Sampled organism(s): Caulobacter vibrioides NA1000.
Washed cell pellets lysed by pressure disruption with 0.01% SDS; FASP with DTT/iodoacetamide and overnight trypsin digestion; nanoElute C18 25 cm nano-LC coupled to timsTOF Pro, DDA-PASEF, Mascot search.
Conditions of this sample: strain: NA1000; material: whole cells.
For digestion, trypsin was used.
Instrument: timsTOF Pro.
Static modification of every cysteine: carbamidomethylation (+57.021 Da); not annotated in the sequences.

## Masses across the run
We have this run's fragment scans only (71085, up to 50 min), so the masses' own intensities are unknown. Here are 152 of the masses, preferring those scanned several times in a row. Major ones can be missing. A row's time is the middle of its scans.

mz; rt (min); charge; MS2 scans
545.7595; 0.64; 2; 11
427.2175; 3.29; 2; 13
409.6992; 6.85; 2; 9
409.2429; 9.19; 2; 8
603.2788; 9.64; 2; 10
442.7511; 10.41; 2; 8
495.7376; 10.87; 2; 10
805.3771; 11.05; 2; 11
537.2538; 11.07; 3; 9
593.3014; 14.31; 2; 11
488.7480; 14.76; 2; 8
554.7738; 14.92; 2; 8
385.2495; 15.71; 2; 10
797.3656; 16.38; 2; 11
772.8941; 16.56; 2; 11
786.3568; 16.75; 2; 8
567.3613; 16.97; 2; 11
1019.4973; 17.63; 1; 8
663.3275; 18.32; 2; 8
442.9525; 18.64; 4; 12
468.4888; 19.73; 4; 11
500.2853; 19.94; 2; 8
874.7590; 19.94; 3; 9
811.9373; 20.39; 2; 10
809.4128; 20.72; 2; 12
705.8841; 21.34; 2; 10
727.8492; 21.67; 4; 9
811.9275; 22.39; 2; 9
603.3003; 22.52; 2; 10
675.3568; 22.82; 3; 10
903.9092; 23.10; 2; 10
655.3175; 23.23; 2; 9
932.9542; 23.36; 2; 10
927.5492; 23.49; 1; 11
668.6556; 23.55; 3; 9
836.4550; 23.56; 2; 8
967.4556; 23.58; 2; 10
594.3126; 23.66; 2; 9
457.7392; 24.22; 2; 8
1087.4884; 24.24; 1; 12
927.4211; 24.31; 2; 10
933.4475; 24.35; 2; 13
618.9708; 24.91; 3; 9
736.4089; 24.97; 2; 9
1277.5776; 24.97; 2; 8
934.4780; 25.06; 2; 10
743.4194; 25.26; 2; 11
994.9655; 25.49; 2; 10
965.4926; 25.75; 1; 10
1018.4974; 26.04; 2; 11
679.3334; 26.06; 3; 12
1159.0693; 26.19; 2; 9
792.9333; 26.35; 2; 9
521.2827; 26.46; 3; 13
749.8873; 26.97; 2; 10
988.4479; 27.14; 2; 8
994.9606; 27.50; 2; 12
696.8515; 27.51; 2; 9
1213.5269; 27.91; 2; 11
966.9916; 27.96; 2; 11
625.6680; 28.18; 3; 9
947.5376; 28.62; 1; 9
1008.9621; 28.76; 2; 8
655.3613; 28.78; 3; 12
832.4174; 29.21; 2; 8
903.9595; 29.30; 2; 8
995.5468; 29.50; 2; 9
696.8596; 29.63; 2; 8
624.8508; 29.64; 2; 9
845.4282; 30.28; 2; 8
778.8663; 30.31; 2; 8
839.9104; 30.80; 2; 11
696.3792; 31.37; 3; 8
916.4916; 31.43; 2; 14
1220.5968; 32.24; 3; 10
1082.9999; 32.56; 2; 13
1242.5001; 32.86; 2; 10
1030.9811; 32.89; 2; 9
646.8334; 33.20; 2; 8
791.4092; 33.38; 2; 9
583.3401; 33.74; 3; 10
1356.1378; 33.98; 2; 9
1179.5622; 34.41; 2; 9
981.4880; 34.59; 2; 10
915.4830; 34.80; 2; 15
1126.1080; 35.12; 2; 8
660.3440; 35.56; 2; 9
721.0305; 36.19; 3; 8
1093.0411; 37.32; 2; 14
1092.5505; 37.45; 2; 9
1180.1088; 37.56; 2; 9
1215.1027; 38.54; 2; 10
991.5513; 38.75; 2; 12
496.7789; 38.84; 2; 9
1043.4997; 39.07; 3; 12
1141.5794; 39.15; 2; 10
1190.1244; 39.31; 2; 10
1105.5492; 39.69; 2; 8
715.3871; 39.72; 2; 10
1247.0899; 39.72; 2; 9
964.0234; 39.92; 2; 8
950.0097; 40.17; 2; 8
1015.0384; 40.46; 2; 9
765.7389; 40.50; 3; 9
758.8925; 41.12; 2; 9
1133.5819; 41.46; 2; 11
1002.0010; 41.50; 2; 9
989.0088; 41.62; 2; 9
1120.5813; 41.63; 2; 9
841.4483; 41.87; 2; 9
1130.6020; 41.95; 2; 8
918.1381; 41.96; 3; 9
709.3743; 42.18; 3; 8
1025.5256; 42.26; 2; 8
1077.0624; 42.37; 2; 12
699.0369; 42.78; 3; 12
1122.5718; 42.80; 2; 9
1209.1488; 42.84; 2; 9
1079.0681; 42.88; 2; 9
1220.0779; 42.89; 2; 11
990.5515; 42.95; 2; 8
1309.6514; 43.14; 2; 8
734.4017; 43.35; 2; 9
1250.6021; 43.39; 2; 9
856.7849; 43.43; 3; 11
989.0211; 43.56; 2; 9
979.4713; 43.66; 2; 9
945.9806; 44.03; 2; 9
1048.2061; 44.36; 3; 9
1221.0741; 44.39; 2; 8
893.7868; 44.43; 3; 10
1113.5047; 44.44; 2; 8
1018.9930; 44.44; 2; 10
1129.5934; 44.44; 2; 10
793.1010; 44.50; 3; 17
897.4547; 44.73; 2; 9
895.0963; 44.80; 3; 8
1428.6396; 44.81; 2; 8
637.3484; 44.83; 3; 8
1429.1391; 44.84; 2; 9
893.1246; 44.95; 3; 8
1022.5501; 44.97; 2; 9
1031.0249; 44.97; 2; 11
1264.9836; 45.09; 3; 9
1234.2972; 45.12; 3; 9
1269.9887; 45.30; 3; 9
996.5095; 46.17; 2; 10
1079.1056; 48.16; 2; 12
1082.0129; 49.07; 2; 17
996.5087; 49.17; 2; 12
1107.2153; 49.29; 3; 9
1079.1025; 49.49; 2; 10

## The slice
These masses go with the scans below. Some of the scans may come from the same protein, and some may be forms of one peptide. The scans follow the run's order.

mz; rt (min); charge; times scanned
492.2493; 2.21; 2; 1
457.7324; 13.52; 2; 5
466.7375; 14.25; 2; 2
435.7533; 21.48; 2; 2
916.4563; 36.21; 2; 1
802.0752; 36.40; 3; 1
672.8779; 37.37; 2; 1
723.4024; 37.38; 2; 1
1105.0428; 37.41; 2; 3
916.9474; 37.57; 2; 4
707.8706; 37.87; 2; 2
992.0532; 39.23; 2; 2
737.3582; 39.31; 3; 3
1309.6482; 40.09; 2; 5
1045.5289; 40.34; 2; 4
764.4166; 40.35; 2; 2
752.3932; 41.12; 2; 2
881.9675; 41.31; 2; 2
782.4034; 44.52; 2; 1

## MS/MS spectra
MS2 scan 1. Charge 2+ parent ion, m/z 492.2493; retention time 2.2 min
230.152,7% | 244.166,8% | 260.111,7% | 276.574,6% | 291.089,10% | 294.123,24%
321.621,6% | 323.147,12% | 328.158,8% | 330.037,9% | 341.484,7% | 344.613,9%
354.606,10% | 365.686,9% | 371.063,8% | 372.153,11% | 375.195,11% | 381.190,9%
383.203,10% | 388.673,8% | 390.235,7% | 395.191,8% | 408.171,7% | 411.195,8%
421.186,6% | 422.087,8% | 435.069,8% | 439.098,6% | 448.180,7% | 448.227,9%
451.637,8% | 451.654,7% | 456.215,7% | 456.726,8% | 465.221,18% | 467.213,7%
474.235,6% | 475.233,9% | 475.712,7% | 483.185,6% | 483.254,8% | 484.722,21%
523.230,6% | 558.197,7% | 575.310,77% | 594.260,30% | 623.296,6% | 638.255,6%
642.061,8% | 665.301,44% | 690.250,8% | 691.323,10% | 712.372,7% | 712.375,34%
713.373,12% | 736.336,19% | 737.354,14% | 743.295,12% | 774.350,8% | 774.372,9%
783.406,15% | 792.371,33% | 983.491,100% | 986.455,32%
Shortlist: {"AEAHGGAAATK": 0.99}
From: PAS-containing EAL phosphodiesterase (CCNA_01140, A0A0H3C782)
Ion assignments: 390.235 y4; 575.310 y7; 712.375 y8; 783.406 y9; 456.726 y10(2+); 523.230 b6; 594.260 b7; 665.301 b8; 736.336 b9; 230.152 y2-H2O; 383.203 y9-H2O(2+); 983.491 parent; 323.147 AHGG internal; 713.373 y8 13C

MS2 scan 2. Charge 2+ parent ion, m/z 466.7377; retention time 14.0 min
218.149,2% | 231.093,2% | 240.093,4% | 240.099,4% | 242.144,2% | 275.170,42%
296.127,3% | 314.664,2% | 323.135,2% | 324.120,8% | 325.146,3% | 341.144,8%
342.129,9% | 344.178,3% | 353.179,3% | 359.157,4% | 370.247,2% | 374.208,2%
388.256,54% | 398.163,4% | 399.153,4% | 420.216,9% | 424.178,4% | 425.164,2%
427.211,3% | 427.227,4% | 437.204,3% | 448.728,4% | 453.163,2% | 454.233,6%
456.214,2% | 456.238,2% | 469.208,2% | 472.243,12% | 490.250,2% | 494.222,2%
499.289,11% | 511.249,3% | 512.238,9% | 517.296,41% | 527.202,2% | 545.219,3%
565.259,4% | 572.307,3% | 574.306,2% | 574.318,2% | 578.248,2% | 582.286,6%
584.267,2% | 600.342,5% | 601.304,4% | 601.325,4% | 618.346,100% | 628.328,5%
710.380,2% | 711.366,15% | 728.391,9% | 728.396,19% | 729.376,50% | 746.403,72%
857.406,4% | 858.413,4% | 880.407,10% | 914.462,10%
Shortlist: {"GEQTEIGAK": 0.99}
From: TonB-dependent receptor (CCNA_03023, A0A0H3CAJ6)
Ion assignments: 218.149 y2; 275.170 y3; 388.256 y4; 517.296 y5; 618.346 y6; 746.403 y7; 545.219 b5; 370.247 y4-H2O; 499.289 y5-H2O; 728.396 y7-H2O; 729.376 y7-NH3; 858.413 y8-NH3; 398.163 b4-H2O; 399.153 b4-NH3; 341.144 EQT-H2O internal; 344.178 TEI internal; 359.157 EQT internal; 472.243 QTEI internal

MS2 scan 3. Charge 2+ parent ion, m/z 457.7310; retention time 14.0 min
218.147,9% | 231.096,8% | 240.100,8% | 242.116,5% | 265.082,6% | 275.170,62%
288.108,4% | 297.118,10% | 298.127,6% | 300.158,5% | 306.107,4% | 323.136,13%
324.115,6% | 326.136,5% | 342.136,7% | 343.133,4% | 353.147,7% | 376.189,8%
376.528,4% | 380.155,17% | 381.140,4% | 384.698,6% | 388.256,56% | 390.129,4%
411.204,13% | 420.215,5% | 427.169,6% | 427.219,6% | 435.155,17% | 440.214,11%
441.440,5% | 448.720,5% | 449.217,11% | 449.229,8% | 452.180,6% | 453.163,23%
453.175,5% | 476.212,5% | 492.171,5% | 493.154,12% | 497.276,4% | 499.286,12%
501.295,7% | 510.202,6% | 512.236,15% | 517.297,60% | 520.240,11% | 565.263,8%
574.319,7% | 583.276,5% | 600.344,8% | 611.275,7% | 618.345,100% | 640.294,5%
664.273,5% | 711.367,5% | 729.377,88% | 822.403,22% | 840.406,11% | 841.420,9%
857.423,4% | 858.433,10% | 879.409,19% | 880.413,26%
Compared with scan 2, the neutral mass is about 18.01 Da lighter. Recurring here: scan 2's y2, y3, y4, y5 and y6.
Shortlist: {"GE[Dehydrated]QTEIGAK": 0.85, "another sequence or form": 0.15}
From: TonB-dependent receptor (CCNA_03023, A0A0H3CAJ6)
Ion assignments: 218.147 y2; 275.170 y3; 388.256 y4; 517.297 y5; 618.345 y6; 857.423 y8; 297.118 b3; 640.294 b6; 499.286 y5-H2O; 600.344 y6-H2O; 729.377 y7-NH3; 840.406 y8-NH3; 420.215 y8-H2O(2+); 380.155 b4-H2O; 381.140 b4-NH3; 448.720 parent-H2O(2+); 449.217 parent-NH3(2+); 231.096 TE internal

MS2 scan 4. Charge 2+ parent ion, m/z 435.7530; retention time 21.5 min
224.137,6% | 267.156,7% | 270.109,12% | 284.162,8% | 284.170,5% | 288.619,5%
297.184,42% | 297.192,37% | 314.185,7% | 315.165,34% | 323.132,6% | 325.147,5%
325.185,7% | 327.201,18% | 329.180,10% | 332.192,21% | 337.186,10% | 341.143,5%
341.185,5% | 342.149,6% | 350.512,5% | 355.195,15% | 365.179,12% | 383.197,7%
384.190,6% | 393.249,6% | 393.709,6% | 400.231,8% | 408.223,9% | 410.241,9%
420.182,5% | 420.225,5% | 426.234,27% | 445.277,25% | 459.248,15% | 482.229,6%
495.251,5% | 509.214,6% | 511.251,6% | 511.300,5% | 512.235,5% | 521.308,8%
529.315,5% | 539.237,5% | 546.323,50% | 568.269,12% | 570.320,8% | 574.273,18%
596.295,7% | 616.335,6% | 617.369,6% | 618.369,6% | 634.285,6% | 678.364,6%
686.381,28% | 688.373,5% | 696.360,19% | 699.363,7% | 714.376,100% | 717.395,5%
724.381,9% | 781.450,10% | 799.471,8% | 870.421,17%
Shortlist: {"ALS[Dehydrated]ATLQGK": 0.90}
From: TonB-dependent receptor (CCNA_03023, A0A0H3CAJ6)
Ion assignments: 332.192 y3; 445.277 y4; 546.323 y5; 686.381 y7; 799.471 y8; 400.231 y8(2+); 325.185 b4; 426.234 b5; 315.165 y3-NH3; 781.450 y8-H2O; 408.223 b5-H2O; 521.308 b6-H2O; 297.192 a4; 355.195 LS[Dehydrated]AT internal

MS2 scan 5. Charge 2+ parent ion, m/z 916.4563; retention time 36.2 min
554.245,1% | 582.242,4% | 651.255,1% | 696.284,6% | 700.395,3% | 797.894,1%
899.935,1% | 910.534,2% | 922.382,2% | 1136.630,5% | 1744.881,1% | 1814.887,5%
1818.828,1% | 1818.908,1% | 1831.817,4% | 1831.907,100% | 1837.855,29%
Shortlist: {"SHNGWNPEPLPESVLR": 0.90}
From: Putative NADH dehydrogenase/NAD(P)H nitroreductase CCNA_00059 (CCNA_00059, B8GXF0)
Ion assignments: 700.395 y6; 910.534 y8; 1136.630 y10; 1744.881 y15; 582.242 b5; 696.284 b6; 922.382 b8; 554.245 a5; 1831.907 parent

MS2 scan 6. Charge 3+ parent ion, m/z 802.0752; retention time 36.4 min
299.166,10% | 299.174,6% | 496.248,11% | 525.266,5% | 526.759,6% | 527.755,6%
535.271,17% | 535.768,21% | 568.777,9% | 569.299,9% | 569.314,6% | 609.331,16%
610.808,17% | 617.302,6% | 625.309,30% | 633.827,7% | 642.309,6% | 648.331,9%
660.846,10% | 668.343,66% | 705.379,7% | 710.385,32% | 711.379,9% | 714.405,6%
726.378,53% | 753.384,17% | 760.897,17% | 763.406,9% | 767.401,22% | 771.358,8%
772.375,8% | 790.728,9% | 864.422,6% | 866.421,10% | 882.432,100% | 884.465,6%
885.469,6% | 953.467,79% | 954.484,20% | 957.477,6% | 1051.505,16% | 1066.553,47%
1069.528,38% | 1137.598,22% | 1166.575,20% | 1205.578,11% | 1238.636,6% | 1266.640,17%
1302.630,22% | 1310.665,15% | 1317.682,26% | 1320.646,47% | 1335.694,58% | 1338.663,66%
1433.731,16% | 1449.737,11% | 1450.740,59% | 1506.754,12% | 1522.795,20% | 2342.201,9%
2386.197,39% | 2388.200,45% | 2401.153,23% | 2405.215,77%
Shortlist: {"QGKEDNVLANPTALADGTLSAYR": 0.99}
From: TonB-dependent receptor (CCNA_03023, A0A0H3CAJ6) (or a close relative)
Ion assignments: 496.248 y4; 609.331 y5; 710.385 y6; 767.401 y7; 882.432 y8; 953.467 y9; 1066.553 y10; 1137.598 y11; 569.299 y11(2+); 1238.636 y12; 1335.694 y13; 668.343 y13(2+); 1449.737 y14; 760.897 y15(2+); 771.358 b7; 1069.528 b10; 535.271 b10(2+); 1166.575 b11; 1338.663 b13; 726.378 b14(2+); 1522.795 b15; 864.422 y8-H2O; 525.266 y10-NH3(2+); 610.808 y12-H2O(2+); 1317.682 y13-H2O; 1051.505 b10-H2O; 526.759 b10-NH3(2+); 625.309 b12-H2O(2+); 1320.646 b13-H2O; 1433.731 b14-H2O; 753.384 b15-NH3(2+); 1310.665 a13; 299.174 LAN internal; 535.768 b10(2+) 13C

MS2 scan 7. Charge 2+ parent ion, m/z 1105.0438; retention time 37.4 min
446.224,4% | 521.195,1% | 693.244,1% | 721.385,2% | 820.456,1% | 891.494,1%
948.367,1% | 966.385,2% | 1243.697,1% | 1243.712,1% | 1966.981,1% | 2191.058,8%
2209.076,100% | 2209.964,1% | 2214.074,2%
Shortlist: {"NGAYDGDATTPALAAVFKPSDK": 0.90}
From: TonB-dependent receptor (CCNA_03023, A0A0H3CAJ6)
Ion assignments: 446.224 y4; 721.385 y6; 820.456 y7; 891.494 y8; 1243.697 y12; 1966.981 y19; 521.195 b5; 693.244 b7; 966.385 b10; 948.367 b10-H2O; 2209.076 parent

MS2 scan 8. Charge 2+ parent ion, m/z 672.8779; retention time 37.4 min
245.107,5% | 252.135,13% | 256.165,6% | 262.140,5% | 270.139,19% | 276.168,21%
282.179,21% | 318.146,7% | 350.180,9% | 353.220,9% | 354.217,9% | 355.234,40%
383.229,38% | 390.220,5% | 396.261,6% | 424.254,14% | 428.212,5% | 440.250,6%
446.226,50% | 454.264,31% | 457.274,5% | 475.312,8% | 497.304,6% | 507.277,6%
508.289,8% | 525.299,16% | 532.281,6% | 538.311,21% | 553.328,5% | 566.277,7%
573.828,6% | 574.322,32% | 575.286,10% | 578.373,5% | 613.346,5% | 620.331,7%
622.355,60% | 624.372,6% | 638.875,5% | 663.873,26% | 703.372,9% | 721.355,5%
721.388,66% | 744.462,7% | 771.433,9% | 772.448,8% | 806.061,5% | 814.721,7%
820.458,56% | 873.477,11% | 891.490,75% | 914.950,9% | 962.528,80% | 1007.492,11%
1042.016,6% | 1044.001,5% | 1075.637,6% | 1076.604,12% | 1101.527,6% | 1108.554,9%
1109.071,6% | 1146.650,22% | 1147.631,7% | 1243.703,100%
Against scan 7, this peptide measures about 864.33 Da lighter. Recurring here: that scan's y4, y6, y7, y8 and y12.
Shortlist: {"TPALAAVFKPSDK": 0.99}
From: TonB-dependent receptor (CCNA_03023, A0A0H3CAJ6)
Ion assignments: 262.140 y2; 446.226 y4; 574.322 y5; 721.388 y6; 820.458 y7; 891.490 y8; 962.528 y9; 538.311 y10(2+); 1146.650 y11; 573.828 y11(2+); 1243.703 y12; 622.355 y12(2+); 383.229 b4; 454.264 b5; 525.299 b6; 624.372 b7; 771.433 b8; 428.212 y4-H2O; 703.372 y6-H2O; 873.477 y8-H2O; 613.346 y12-H2O(2+); 252.135 b3-H2O; 355.234 a4; 497.304 a6; 663.873 parent-H2O(2+); 256.165 ALA internal; 276.168 FK internal; 282.179 PAL internal; 353.220 PALA internal; 424.254 PALAA internal

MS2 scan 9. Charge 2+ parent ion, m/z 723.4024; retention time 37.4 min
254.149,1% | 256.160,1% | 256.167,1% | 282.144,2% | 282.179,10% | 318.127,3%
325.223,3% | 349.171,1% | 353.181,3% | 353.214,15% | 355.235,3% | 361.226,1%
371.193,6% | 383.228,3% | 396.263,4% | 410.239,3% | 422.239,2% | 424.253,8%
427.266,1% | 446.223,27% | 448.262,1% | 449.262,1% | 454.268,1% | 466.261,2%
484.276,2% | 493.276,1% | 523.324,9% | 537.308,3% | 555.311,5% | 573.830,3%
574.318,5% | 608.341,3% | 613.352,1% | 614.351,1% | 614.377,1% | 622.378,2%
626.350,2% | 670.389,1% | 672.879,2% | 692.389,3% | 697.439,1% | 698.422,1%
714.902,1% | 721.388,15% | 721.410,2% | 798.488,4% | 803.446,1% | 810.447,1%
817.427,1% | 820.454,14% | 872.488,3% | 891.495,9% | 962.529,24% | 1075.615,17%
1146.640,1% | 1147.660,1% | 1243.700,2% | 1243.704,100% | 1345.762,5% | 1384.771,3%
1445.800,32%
Relative to scan 8, the neutral mass is about 101.05 Da heavier. Shared peaks include that scan's y5, y6, y7, y8, y9, y11, y11(2+) and y12. Moved by the same mass, divided by the ion's charge: scan 8's b4 to 484.276 (b5 here), b5 to 555.311 (b6 here), b6 to 626.350 (b7 here), b8 to 872.488 (b9 here), y12(2+) to 672.879 (y13(2+) here).
Shortlist: {"TTPALAAVFKPSDK": 0.99}
From: TonB-dependent receptor (CCNA_03023, A0A0H3CAJ6)
Ion assignments: 349.171 y3; 446.223 y4; 574.318 y5; 721.388 y6; 820.454 y7; 891.495 y8; 962.529 y9; 1075.615 y10; 1146.640 y11; 573.830 y11(2+); 1243.704 y12; 672.879 y13(2+); 371.193 b4; 484.276 b5; 555.311 b6; 626.350 b7; 872.488 b9; 613.352 y12-H2O(2+); 282.144 b3-H2O; 353.181 b4-H2O; 466.261 b5-H2O; 608.341 b7-H2O; 1445.800 parent; 256.167 ALA internal; 282.179 PAL internal; 355.235 LAAV internal; 383.228 TPAL internal; 424.253 PALAA internal; 523.324 PALAAV internal

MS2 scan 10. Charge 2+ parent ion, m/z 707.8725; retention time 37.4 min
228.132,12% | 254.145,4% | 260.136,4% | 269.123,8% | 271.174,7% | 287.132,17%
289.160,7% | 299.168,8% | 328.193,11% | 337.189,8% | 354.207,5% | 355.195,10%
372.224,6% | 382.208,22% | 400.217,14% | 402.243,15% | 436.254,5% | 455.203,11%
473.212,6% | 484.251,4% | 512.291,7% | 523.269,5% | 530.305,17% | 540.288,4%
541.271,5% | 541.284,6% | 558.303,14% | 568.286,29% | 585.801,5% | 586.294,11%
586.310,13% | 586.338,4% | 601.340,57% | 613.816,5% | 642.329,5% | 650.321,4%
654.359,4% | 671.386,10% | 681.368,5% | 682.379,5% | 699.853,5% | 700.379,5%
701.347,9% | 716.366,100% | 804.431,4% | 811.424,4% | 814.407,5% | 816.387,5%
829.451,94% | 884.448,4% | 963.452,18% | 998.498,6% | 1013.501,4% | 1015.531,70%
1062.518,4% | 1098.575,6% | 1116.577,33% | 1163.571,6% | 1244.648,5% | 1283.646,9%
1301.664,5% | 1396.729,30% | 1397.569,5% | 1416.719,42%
Shortlist: {"LGGATWLDAQINR": 0.99}
From: TonB-dependent receptor (CCNA_03023, A0A0H3CAJ6)
Ion assignments: 289.160 y2; 402.243 y3; 530.305 y4; 601.340 y5; 716.366 y6; 829.451 y7; 1015.531 y8; 1116.577 y9; 1244.648 y11; 1301.664 y12; 228.132 b3; 299.168 b4; 400.217 b5; 586.294 b6; 814.407 b8; 1013.501 b10; 512.291 y4-H2O; 998.498 y8-NH3; 1098.575 y9-H2O; 585.801 y10-NH3(2+); 613.816 y11-H2O(2+); 1283.646 y12-H2O; 642.329 y12-H2O(2+); 382.208 b5-H2O; 568.286 b6-H2O; 681.368 b7-H2O; 271.174 a4; 372.224 a5; 558.303 a6; 287.132 GGAT internal

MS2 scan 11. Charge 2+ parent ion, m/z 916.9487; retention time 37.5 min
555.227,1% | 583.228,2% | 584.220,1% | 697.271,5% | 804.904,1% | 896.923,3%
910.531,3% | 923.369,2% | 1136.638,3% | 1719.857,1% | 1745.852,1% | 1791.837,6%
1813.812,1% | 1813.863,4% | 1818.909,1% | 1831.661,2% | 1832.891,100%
Compared with scan 5, this peptide measures about 0.98 Da heavier. Recurring here: that scan's y8 and y10. Shifted by that mass: scan 5's b5 to 583.228, b6 to 697.271, b8 to 923.369, y15 to 1745.852.
Shortlist: {"SHN[Deamidated]GWNPEPLPESVLR": 0.85, "another sequence or form": 0.15}
From: Putative NADH dehydrogenase/NAD(P)H nitroreductase CCNA_00059 (CCNA_00059, B8GXF0)
Ion assignments: 910.531 y8; 1136.638 y10; 804.904 y14(2+); 1745.852 y15; 583.228 b5; 697.271 b6; 923.369 b8; 1832.891 parent

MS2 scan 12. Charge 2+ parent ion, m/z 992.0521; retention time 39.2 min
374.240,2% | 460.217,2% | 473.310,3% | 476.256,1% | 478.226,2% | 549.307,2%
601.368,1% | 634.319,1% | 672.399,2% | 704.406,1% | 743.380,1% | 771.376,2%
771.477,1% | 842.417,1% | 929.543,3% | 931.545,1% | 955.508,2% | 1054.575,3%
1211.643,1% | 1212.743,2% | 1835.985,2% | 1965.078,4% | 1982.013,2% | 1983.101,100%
Shortlist: {"FTTGAVGHALVASVAQVNLK": 0.99}
From: TonB-dependent receptor (CCNA_03023, A0A0H3CAJ6)
Ion assignments: 374.240 y3; 473.310 y4; 601.368 y5; 672.399 y6; 771.477 y7; 929.543 y9; 1212.743 y12; 478.226 b5; 634.319 b7; 771.376 b8; 842.417 b9; 955.508 b10; 1054.575 b11; 460.217 b5-H2O; 1983.101 parent

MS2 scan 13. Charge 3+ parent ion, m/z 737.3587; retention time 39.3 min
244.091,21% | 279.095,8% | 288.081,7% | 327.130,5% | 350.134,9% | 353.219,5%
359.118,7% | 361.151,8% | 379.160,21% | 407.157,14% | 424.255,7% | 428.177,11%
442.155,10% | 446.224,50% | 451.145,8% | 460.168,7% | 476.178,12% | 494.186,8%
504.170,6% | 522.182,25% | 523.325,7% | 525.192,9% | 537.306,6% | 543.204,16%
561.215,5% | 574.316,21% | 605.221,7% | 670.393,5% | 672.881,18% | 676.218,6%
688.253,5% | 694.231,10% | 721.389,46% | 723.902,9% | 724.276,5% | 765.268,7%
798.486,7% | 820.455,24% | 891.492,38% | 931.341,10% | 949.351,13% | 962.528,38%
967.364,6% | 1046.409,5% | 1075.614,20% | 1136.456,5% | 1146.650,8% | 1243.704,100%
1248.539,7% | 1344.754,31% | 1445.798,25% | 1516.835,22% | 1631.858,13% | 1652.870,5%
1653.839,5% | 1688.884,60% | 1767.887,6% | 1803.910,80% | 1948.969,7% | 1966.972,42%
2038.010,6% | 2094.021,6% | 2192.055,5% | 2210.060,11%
Compared with scan 7, this peptide measures about 0.98 Da heavier. Recurring here: that scan's y4, y6, y7, y8, y12 and y19. Moved by the same mass: that scan's b5 to 522.182, b7 to 694.231, b10 to 967.364.
Shortlist: {"N[Deamidated]GAYDGDATTPALAAVFKPSDK": 0.95}
From: TonB-dependent receptor (CCNA_03023, A0A0H3CAJ6)
Ion assignments: 446.224 y4; 574.316 y5; 721.389 y6; 820.455 y7; 891.492 y8; 962.528 y9; 1075.614 y10; 1146.650 y11; 1243.704 y12; 1344.754 y13; 672.881 y13(2+); 1445.798 y14; 1516.835 y15; 1631.858 y16; 1688.884 y17; 1803.910 y18; 1966.972 y19; 2038.010 y20; 244.091 b3; 407.157 b4; 522.182 b5; 694.231 b7; 765.268 b8; 967.364 b10; 1248.539 b13; 1948.969 y19-H2O; 504.170 b5-H2O; 676.218 b7-H2O; 949.351 b10-H2O; 1046.409 b11-H2O; 379.160 a4; 494.186 a5; 2210.060 parent; 279.095 YD internal; 288.081 DGD internal; 350.134 AYD internal; 353.219 PALA internal; 359.118 DGDA internal; 424.255 PALAA internal; 451.145 YDGD internal; 523.325 PALAAV internal

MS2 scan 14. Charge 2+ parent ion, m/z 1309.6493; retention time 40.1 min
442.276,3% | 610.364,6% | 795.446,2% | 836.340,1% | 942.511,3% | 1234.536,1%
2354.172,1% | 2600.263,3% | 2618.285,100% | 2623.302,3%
Shortlist: {"YTAGGEQENQGVELTVFGQPAPGLR": 0.90}
From: TonB-dependent receptor (CCNA_03023, A0A0H3CAJ6)
Ion assignments: 442.276 y4; 610.364 y6; 795.446 y8; 942.511 y9; 2354.172 y23; 836.340 b8; 1234.536 b12; 2618.285 parent

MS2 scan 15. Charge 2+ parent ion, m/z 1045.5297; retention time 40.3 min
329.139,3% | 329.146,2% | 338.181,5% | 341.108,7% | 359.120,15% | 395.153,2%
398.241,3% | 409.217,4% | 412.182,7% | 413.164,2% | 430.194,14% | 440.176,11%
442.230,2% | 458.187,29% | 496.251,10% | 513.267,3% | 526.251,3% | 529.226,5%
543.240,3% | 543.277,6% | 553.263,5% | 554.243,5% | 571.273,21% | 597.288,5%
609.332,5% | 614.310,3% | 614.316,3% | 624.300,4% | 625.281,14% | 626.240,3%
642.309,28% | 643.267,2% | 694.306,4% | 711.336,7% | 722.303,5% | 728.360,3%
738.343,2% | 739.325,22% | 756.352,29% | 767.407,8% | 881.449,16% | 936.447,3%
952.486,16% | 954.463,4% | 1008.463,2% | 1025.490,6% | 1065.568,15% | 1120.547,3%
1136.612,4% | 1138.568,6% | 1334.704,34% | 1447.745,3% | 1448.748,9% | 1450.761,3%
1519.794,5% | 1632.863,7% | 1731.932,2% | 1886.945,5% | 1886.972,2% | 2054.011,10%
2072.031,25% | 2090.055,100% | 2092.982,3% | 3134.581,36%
Shortlist: {"EDNVLANPTALANGTLSAYR": 0.99}
From: TonB-dependent receptor (CCNA_03023, A0A0H3CAJ6)
Ion assignments: 338.181 y2; 409.217 y3; 496.251 y4; 609.332 y5; 767.407 y7; 881.449 y8; 952.486 y9; 1065.568 y10; 1136.612 y11; 1334.704 y13; 1448.748 y14; 1519.794 y15; 1632.863 y16; 1731.932 y17; 359.120 b3; 458.187 b4; 571.273 b5; 642.309 b6; 756.352 b7; 954.463 b9; 1025.490 b10; 1138.568 b11; 341.108 b3-H2O; 440.176 b4-H2O; 553.263 b5-H2O; 554.243 b5-NH3; 624.300 b6-H2O; 625.281 b6-NH3; 738.343 b7-H2O; 739.325 b7-NH3; 936.447 b9-H2O; 1008.463 b10-NH3; 430.194 a4; 543.277 a5; 614.316 a6; 728.360 a7; 2090.055 parent; 329.146 DNV internal; 398.241 NVLA internal; 442.230 DNVL internal

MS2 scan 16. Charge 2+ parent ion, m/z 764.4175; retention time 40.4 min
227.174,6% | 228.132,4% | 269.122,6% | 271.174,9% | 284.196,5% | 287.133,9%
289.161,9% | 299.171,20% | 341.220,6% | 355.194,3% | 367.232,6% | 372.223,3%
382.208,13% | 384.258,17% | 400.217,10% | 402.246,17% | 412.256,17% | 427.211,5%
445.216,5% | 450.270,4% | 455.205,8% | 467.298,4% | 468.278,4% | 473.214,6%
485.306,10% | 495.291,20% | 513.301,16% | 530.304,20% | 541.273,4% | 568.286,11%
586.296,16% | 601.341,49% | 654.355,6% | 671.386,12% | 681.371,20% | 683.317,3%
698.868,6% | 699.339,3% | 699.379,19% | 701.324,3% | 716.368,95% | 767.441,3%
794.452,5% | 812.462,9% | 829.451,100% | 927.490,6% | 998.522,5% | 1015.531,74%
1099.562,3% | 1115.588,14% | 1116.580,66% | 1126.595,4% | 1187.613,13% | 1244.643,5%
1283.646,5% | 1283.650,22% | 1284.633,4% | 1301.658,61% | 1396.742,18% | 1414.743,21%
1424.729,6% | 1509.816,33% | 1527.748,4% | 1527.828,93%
Relative to scan 10, this peptide measures about 113.09 Da heavier. Recurring here: scan 10's y4, y5, y6, y7, y8, y9, y11 and y12. Shifted by that mass: scan 10's b3 to 341.220 (b4 here), b4 to 412.256 (b5 here), b5 to 513.301 (b6 here), b6 to 699.379 (b7 here), b8 to 927.490 (b9 here).
Shortlist: {"LLGGATWLDAQINR": 0.99}
From: TonB-dependent receptor (CCNA_03023, A0A0H3CAJ6)
Ion assignments: 289.161 y2; 402.246 y3; 530.304 y4; 601.341 y5; 716.368 y6; 829.451 y7; 1015.531 y8; 1116.580 y9; 1187.613 y10; 1244.643 y11; 1301.658 y12; 1414.743 y13; 227.174 b2; 284.196 b3; 341.220 b4; 412.256 b5; 513.301 b6; 699.379 b7; 812.462 b8; 927.490 b9; 998.522 b10; 1126.595 b11; 699.339 y6-NH3; 1099.562 y9-NH3; 1283.650 y12-H2O; 1284.633 y12-NH3; 1396.742 y13-H2O; 698.868 y13-H2O(2+); 495.291 b6-H2O; 681.371 b7-H2O; 794.452 b8-H2O; 384.258 a5; 485.306 a6; 671.386 a7; 1527.828 parent; 228.132 IN internal; 287.133 GGAT internal; 299.171 LGGA internal

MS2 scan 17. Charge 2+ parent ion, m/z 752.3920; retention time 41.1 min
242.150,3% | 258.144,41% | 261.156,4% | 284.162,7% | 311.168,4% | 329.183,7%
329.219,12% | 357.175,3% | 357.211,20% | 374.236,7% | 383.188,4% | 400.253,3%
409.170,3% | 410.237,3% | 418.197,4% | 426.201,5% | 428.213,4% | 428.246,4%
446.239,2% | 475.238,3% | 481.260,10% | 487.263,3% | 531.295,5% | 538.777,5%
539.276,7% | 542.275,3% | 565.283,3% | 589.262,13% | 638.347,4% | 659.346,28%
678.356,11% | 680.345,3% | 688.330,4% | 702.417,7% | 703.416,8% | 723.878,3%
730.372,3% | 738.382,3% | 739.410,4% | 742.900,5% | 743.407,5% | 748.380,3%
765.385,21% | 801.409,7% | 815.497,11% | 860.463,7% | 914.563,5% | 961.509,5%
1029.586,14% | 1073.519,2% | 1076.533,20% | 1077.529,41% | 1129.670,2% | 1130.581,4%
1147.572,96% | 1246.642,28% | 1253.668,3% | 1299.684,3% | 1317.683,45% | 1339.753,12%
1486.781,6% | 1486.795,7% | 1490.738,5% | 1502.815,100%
Shortlist: {"SVAVADT[Dehydrated]LSFLNER": 0.60, "SVAVADTLS[Dehydrated]FLNER": 0.10, "another sequence or form": 0.30}
The fragments leave the site open.
From: TonB-dependent receptor (CCNA_03023, A0A0H3CAJ6), if the peptide is right
Ion assignments (first sequence): 418.197 y3; 531.295 y4; 678.356 y5; 765.385 y6; 961.509 y8; 481.260 y8(2+); 1076.533 y9; 538.777 y9(2+); 1147.572 y10; 1246.642 y11; 1317.683 y12; 659.346 y12(2+); 258.144 b3; 357.211 b4; 428.246 b5; 739.410 b8; 860.463 y7-H2O; 565.283 y10-H2O(2+); 1299.684 y12-H2O; 410.237 b5-H2O; 329.219 a4; 400.253 a5; 242.150 AVA internal; 284.162 T[Dehydrated]LS internal; 357.175 LNE internal; 539.276 y9(2+) 13C

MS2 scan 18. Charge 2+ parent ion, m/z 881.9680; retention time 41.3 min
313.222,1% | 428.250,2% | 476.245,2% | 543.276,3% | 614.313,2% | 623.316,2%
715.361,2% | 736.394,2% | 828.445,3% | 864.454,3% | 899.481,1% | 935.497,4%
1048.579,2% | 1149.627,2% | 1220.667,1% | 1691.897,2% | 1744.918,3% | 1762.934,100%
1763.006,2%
Shortlist: {"AKLDDATLAQLFTEAR": 0.99}
From: Putative NADH dehydrogenase/NAD(P)H nitroreductase CCNA_00059 (CCNA_00059, B8GXF0)
Ion assignments: 476.245 y4; 623.316 y5; 736.394 y6; 864.454 y7; 935.497 y8; 1048.579 y9; 1149.627 y10; 1220.667 y11; 1691.897 y15; 313.222 b3; 428.250 b4; 543.276 b5; 614.313 b6; 715.361 b7; 828.445 b8; 899.481 b9; 1762.934 parent

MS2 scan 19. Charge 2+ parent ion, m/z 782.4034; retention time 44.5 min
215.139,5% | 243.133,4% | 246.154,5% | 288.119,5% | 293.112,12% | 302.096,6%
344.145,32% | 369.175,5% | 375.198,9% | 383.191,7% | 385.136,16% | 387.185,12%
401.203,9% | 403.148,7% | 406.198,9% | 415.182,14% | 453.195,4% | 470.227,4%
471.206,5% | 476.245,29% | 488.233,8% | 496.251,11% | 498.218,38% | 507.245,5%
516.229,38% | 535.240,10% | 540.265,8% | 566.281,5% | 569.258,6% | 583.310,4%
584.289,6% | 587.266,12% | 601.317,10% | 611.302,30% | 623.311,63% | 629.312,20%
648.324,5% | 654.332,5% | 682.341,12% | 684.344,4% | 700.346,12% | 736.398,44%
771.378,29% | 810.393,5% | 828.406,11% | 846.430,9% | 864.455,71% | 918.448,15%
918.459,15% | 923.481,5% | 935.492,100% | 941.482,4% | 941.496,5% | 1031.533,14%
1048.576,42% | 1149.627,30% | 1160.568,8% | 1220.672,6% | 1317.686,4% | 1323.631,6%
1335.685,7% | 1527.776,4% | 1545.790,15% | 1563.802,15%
Compared with scan 18, this peptide measures about 199.13 Da lighter. The peaks in common include that scan's y4, y5, y6, y7, y8, y9 and y10. Shifted by that mass: scan 18's b5 to 344.145 (b3 here), b6 to 415.182 (b4 here), b7 to 516.229 (b5 here), b8 to 629.312 (b6 here), b9 to 700.346 (b7 here).
Shortlist: {"LDDATLAQLFTEAR": 0.99}
From: Putative NADH dehydrogenase/NAD(P)H nitroreductase CCNA_00059 (CCNA_00059, B8GXF0)
Ion assignments: 246.154 y2; 375.198 y3; 476.245 y4; 623.311 y5; 736.398 y6; 864.455 y7; 935.492 y8; 1048.576 y9; 1149.627 y10; 1335.685 y12; 344.145 b3; 415.182 b4; 516.229 b5; 629.312 b6; 700.346 b7; 828.406 b8; 941.496 b9; 918.459 y8-NH3; 1317.686 y12-H2O; 498.218 b5-H2O; 611.302 b6-H2O; 682.341 b7-H2O; 810.393 b8-H2O; 923.481 b9-H2O; 387.185 a4; 488.233 a5; 601.317 a6; 1563.802 parent; 215.139 TL internal; 288.119 DAT internal; 302.096 DDA internal; 401.203 DATL internal; 403.148 DDAT internal
Likely co-fragmented peptide: ELYELFFQGYTR, 2+, precursor 783.38. Ions: 243.133 b2; 406.198 b3; 496.251 y4; 535.240 b4; 648.324 b5; 771.378 y6; 918.448 y7; 1031.533 y8; 1160.568 y9; 1323.631 y10

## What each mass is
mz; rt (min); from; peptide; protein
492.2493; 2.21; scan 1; AEAHGGAAATK; PAS-containing EAL phosphodiesterase (A0A0H3C782)
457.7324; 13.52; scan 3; GE[Dehydrated]QTEIGAK; TonB-dependent receptor (A0A0H3CAJ6)
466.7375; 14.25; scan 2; GEQTEIGAK; TonB-dependent receptor (A0A0H3CAJ6)
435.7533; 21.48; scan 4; ALS[Dehydrated]ATLQGK; TonB-dependent receptor (A0A0H3CAJ6)
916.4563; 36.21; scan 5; SHNGWNPEPLPESVLR; CCNA_00059
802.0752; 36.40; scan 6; QGKEDNVLANPTALADGTLSAYR; TonB-dependent receptor (A0A0H3CAJ6) (or a close relative)
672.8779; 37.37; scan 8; TPALAAVFKPSDK; TonB-dependent receptor (A0A0H3CAJ6)
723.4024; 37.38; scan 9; TTPALAAVFKPSDK; TonB-dependent receptor (A0A0H3CAJ6)
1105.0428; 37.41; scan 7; NGAYDGDATTPALAAVFKPSDK; TonB-dependent receptor (A0A0H3CAJ6)
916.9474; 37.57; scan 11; SHN[Deamidated]GWNPEPLPESVLR; CCNA_00059
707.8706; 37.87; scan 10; LGGATWLDAQINR; TonB-dependent receptor (A0A0H3CAJ6)
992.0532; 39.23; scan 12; FTTGAVGHALVASVAQVNLK; TonB-dependent receptor (A0A0H3CAJ6)
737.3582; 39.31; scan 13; N[Deamidated]GAYDGDATTPALAAVFKPSDK; TonB-dependent receptor (A0A0H3CAJ6)
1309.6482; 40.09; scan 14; YTAGGEQENQGVELTVFGQPAPGLR; TonB-dependent receptor (A0A0H3CAJ6)
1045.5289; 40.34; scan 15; EDNVLANPTALANGTLSAYR; TonB-dependent receptor (A0A0H3CAJ6)
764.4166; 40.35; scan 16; LLGGATWLDAQINR; TonB-dependent receptor (A0A0H3CAJ6)
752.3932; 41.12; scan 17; SVAVADT[Dehydrated]LSFLNER (uncertain); TonB-dependent receptor (A0A0H3CAJ6), if the peptide is right
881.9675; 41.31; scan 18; AKLDDATLAQLFTEAR; CCNA_00059
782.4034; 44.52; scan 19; LDDATLAQLFTEAR; CCNA_00059

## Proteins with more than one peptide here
- Scans 2, 3, 4, 6, 7, 8, 9, 10, 12, 13, 14, 15 and 16: 11 peptides of TonB-dependent receptor (CCNA_03023, A0A0H3CAJ6). These scans cover residues 320-342, 362-381, 468-489, 527-535 and 564-611 of its 721 residues. 1 of the peptides could also come from a close relative. Scan 17 may belong here too.
- Scans 5, 11, 18 and 19: 3 peptides of Putative NADH dehydrogenase/NAD(P)H nitroreductase CCNA_00059 (CCNA_00059, B8GXF0). These scans cover residues 2-33 of its 195 residues.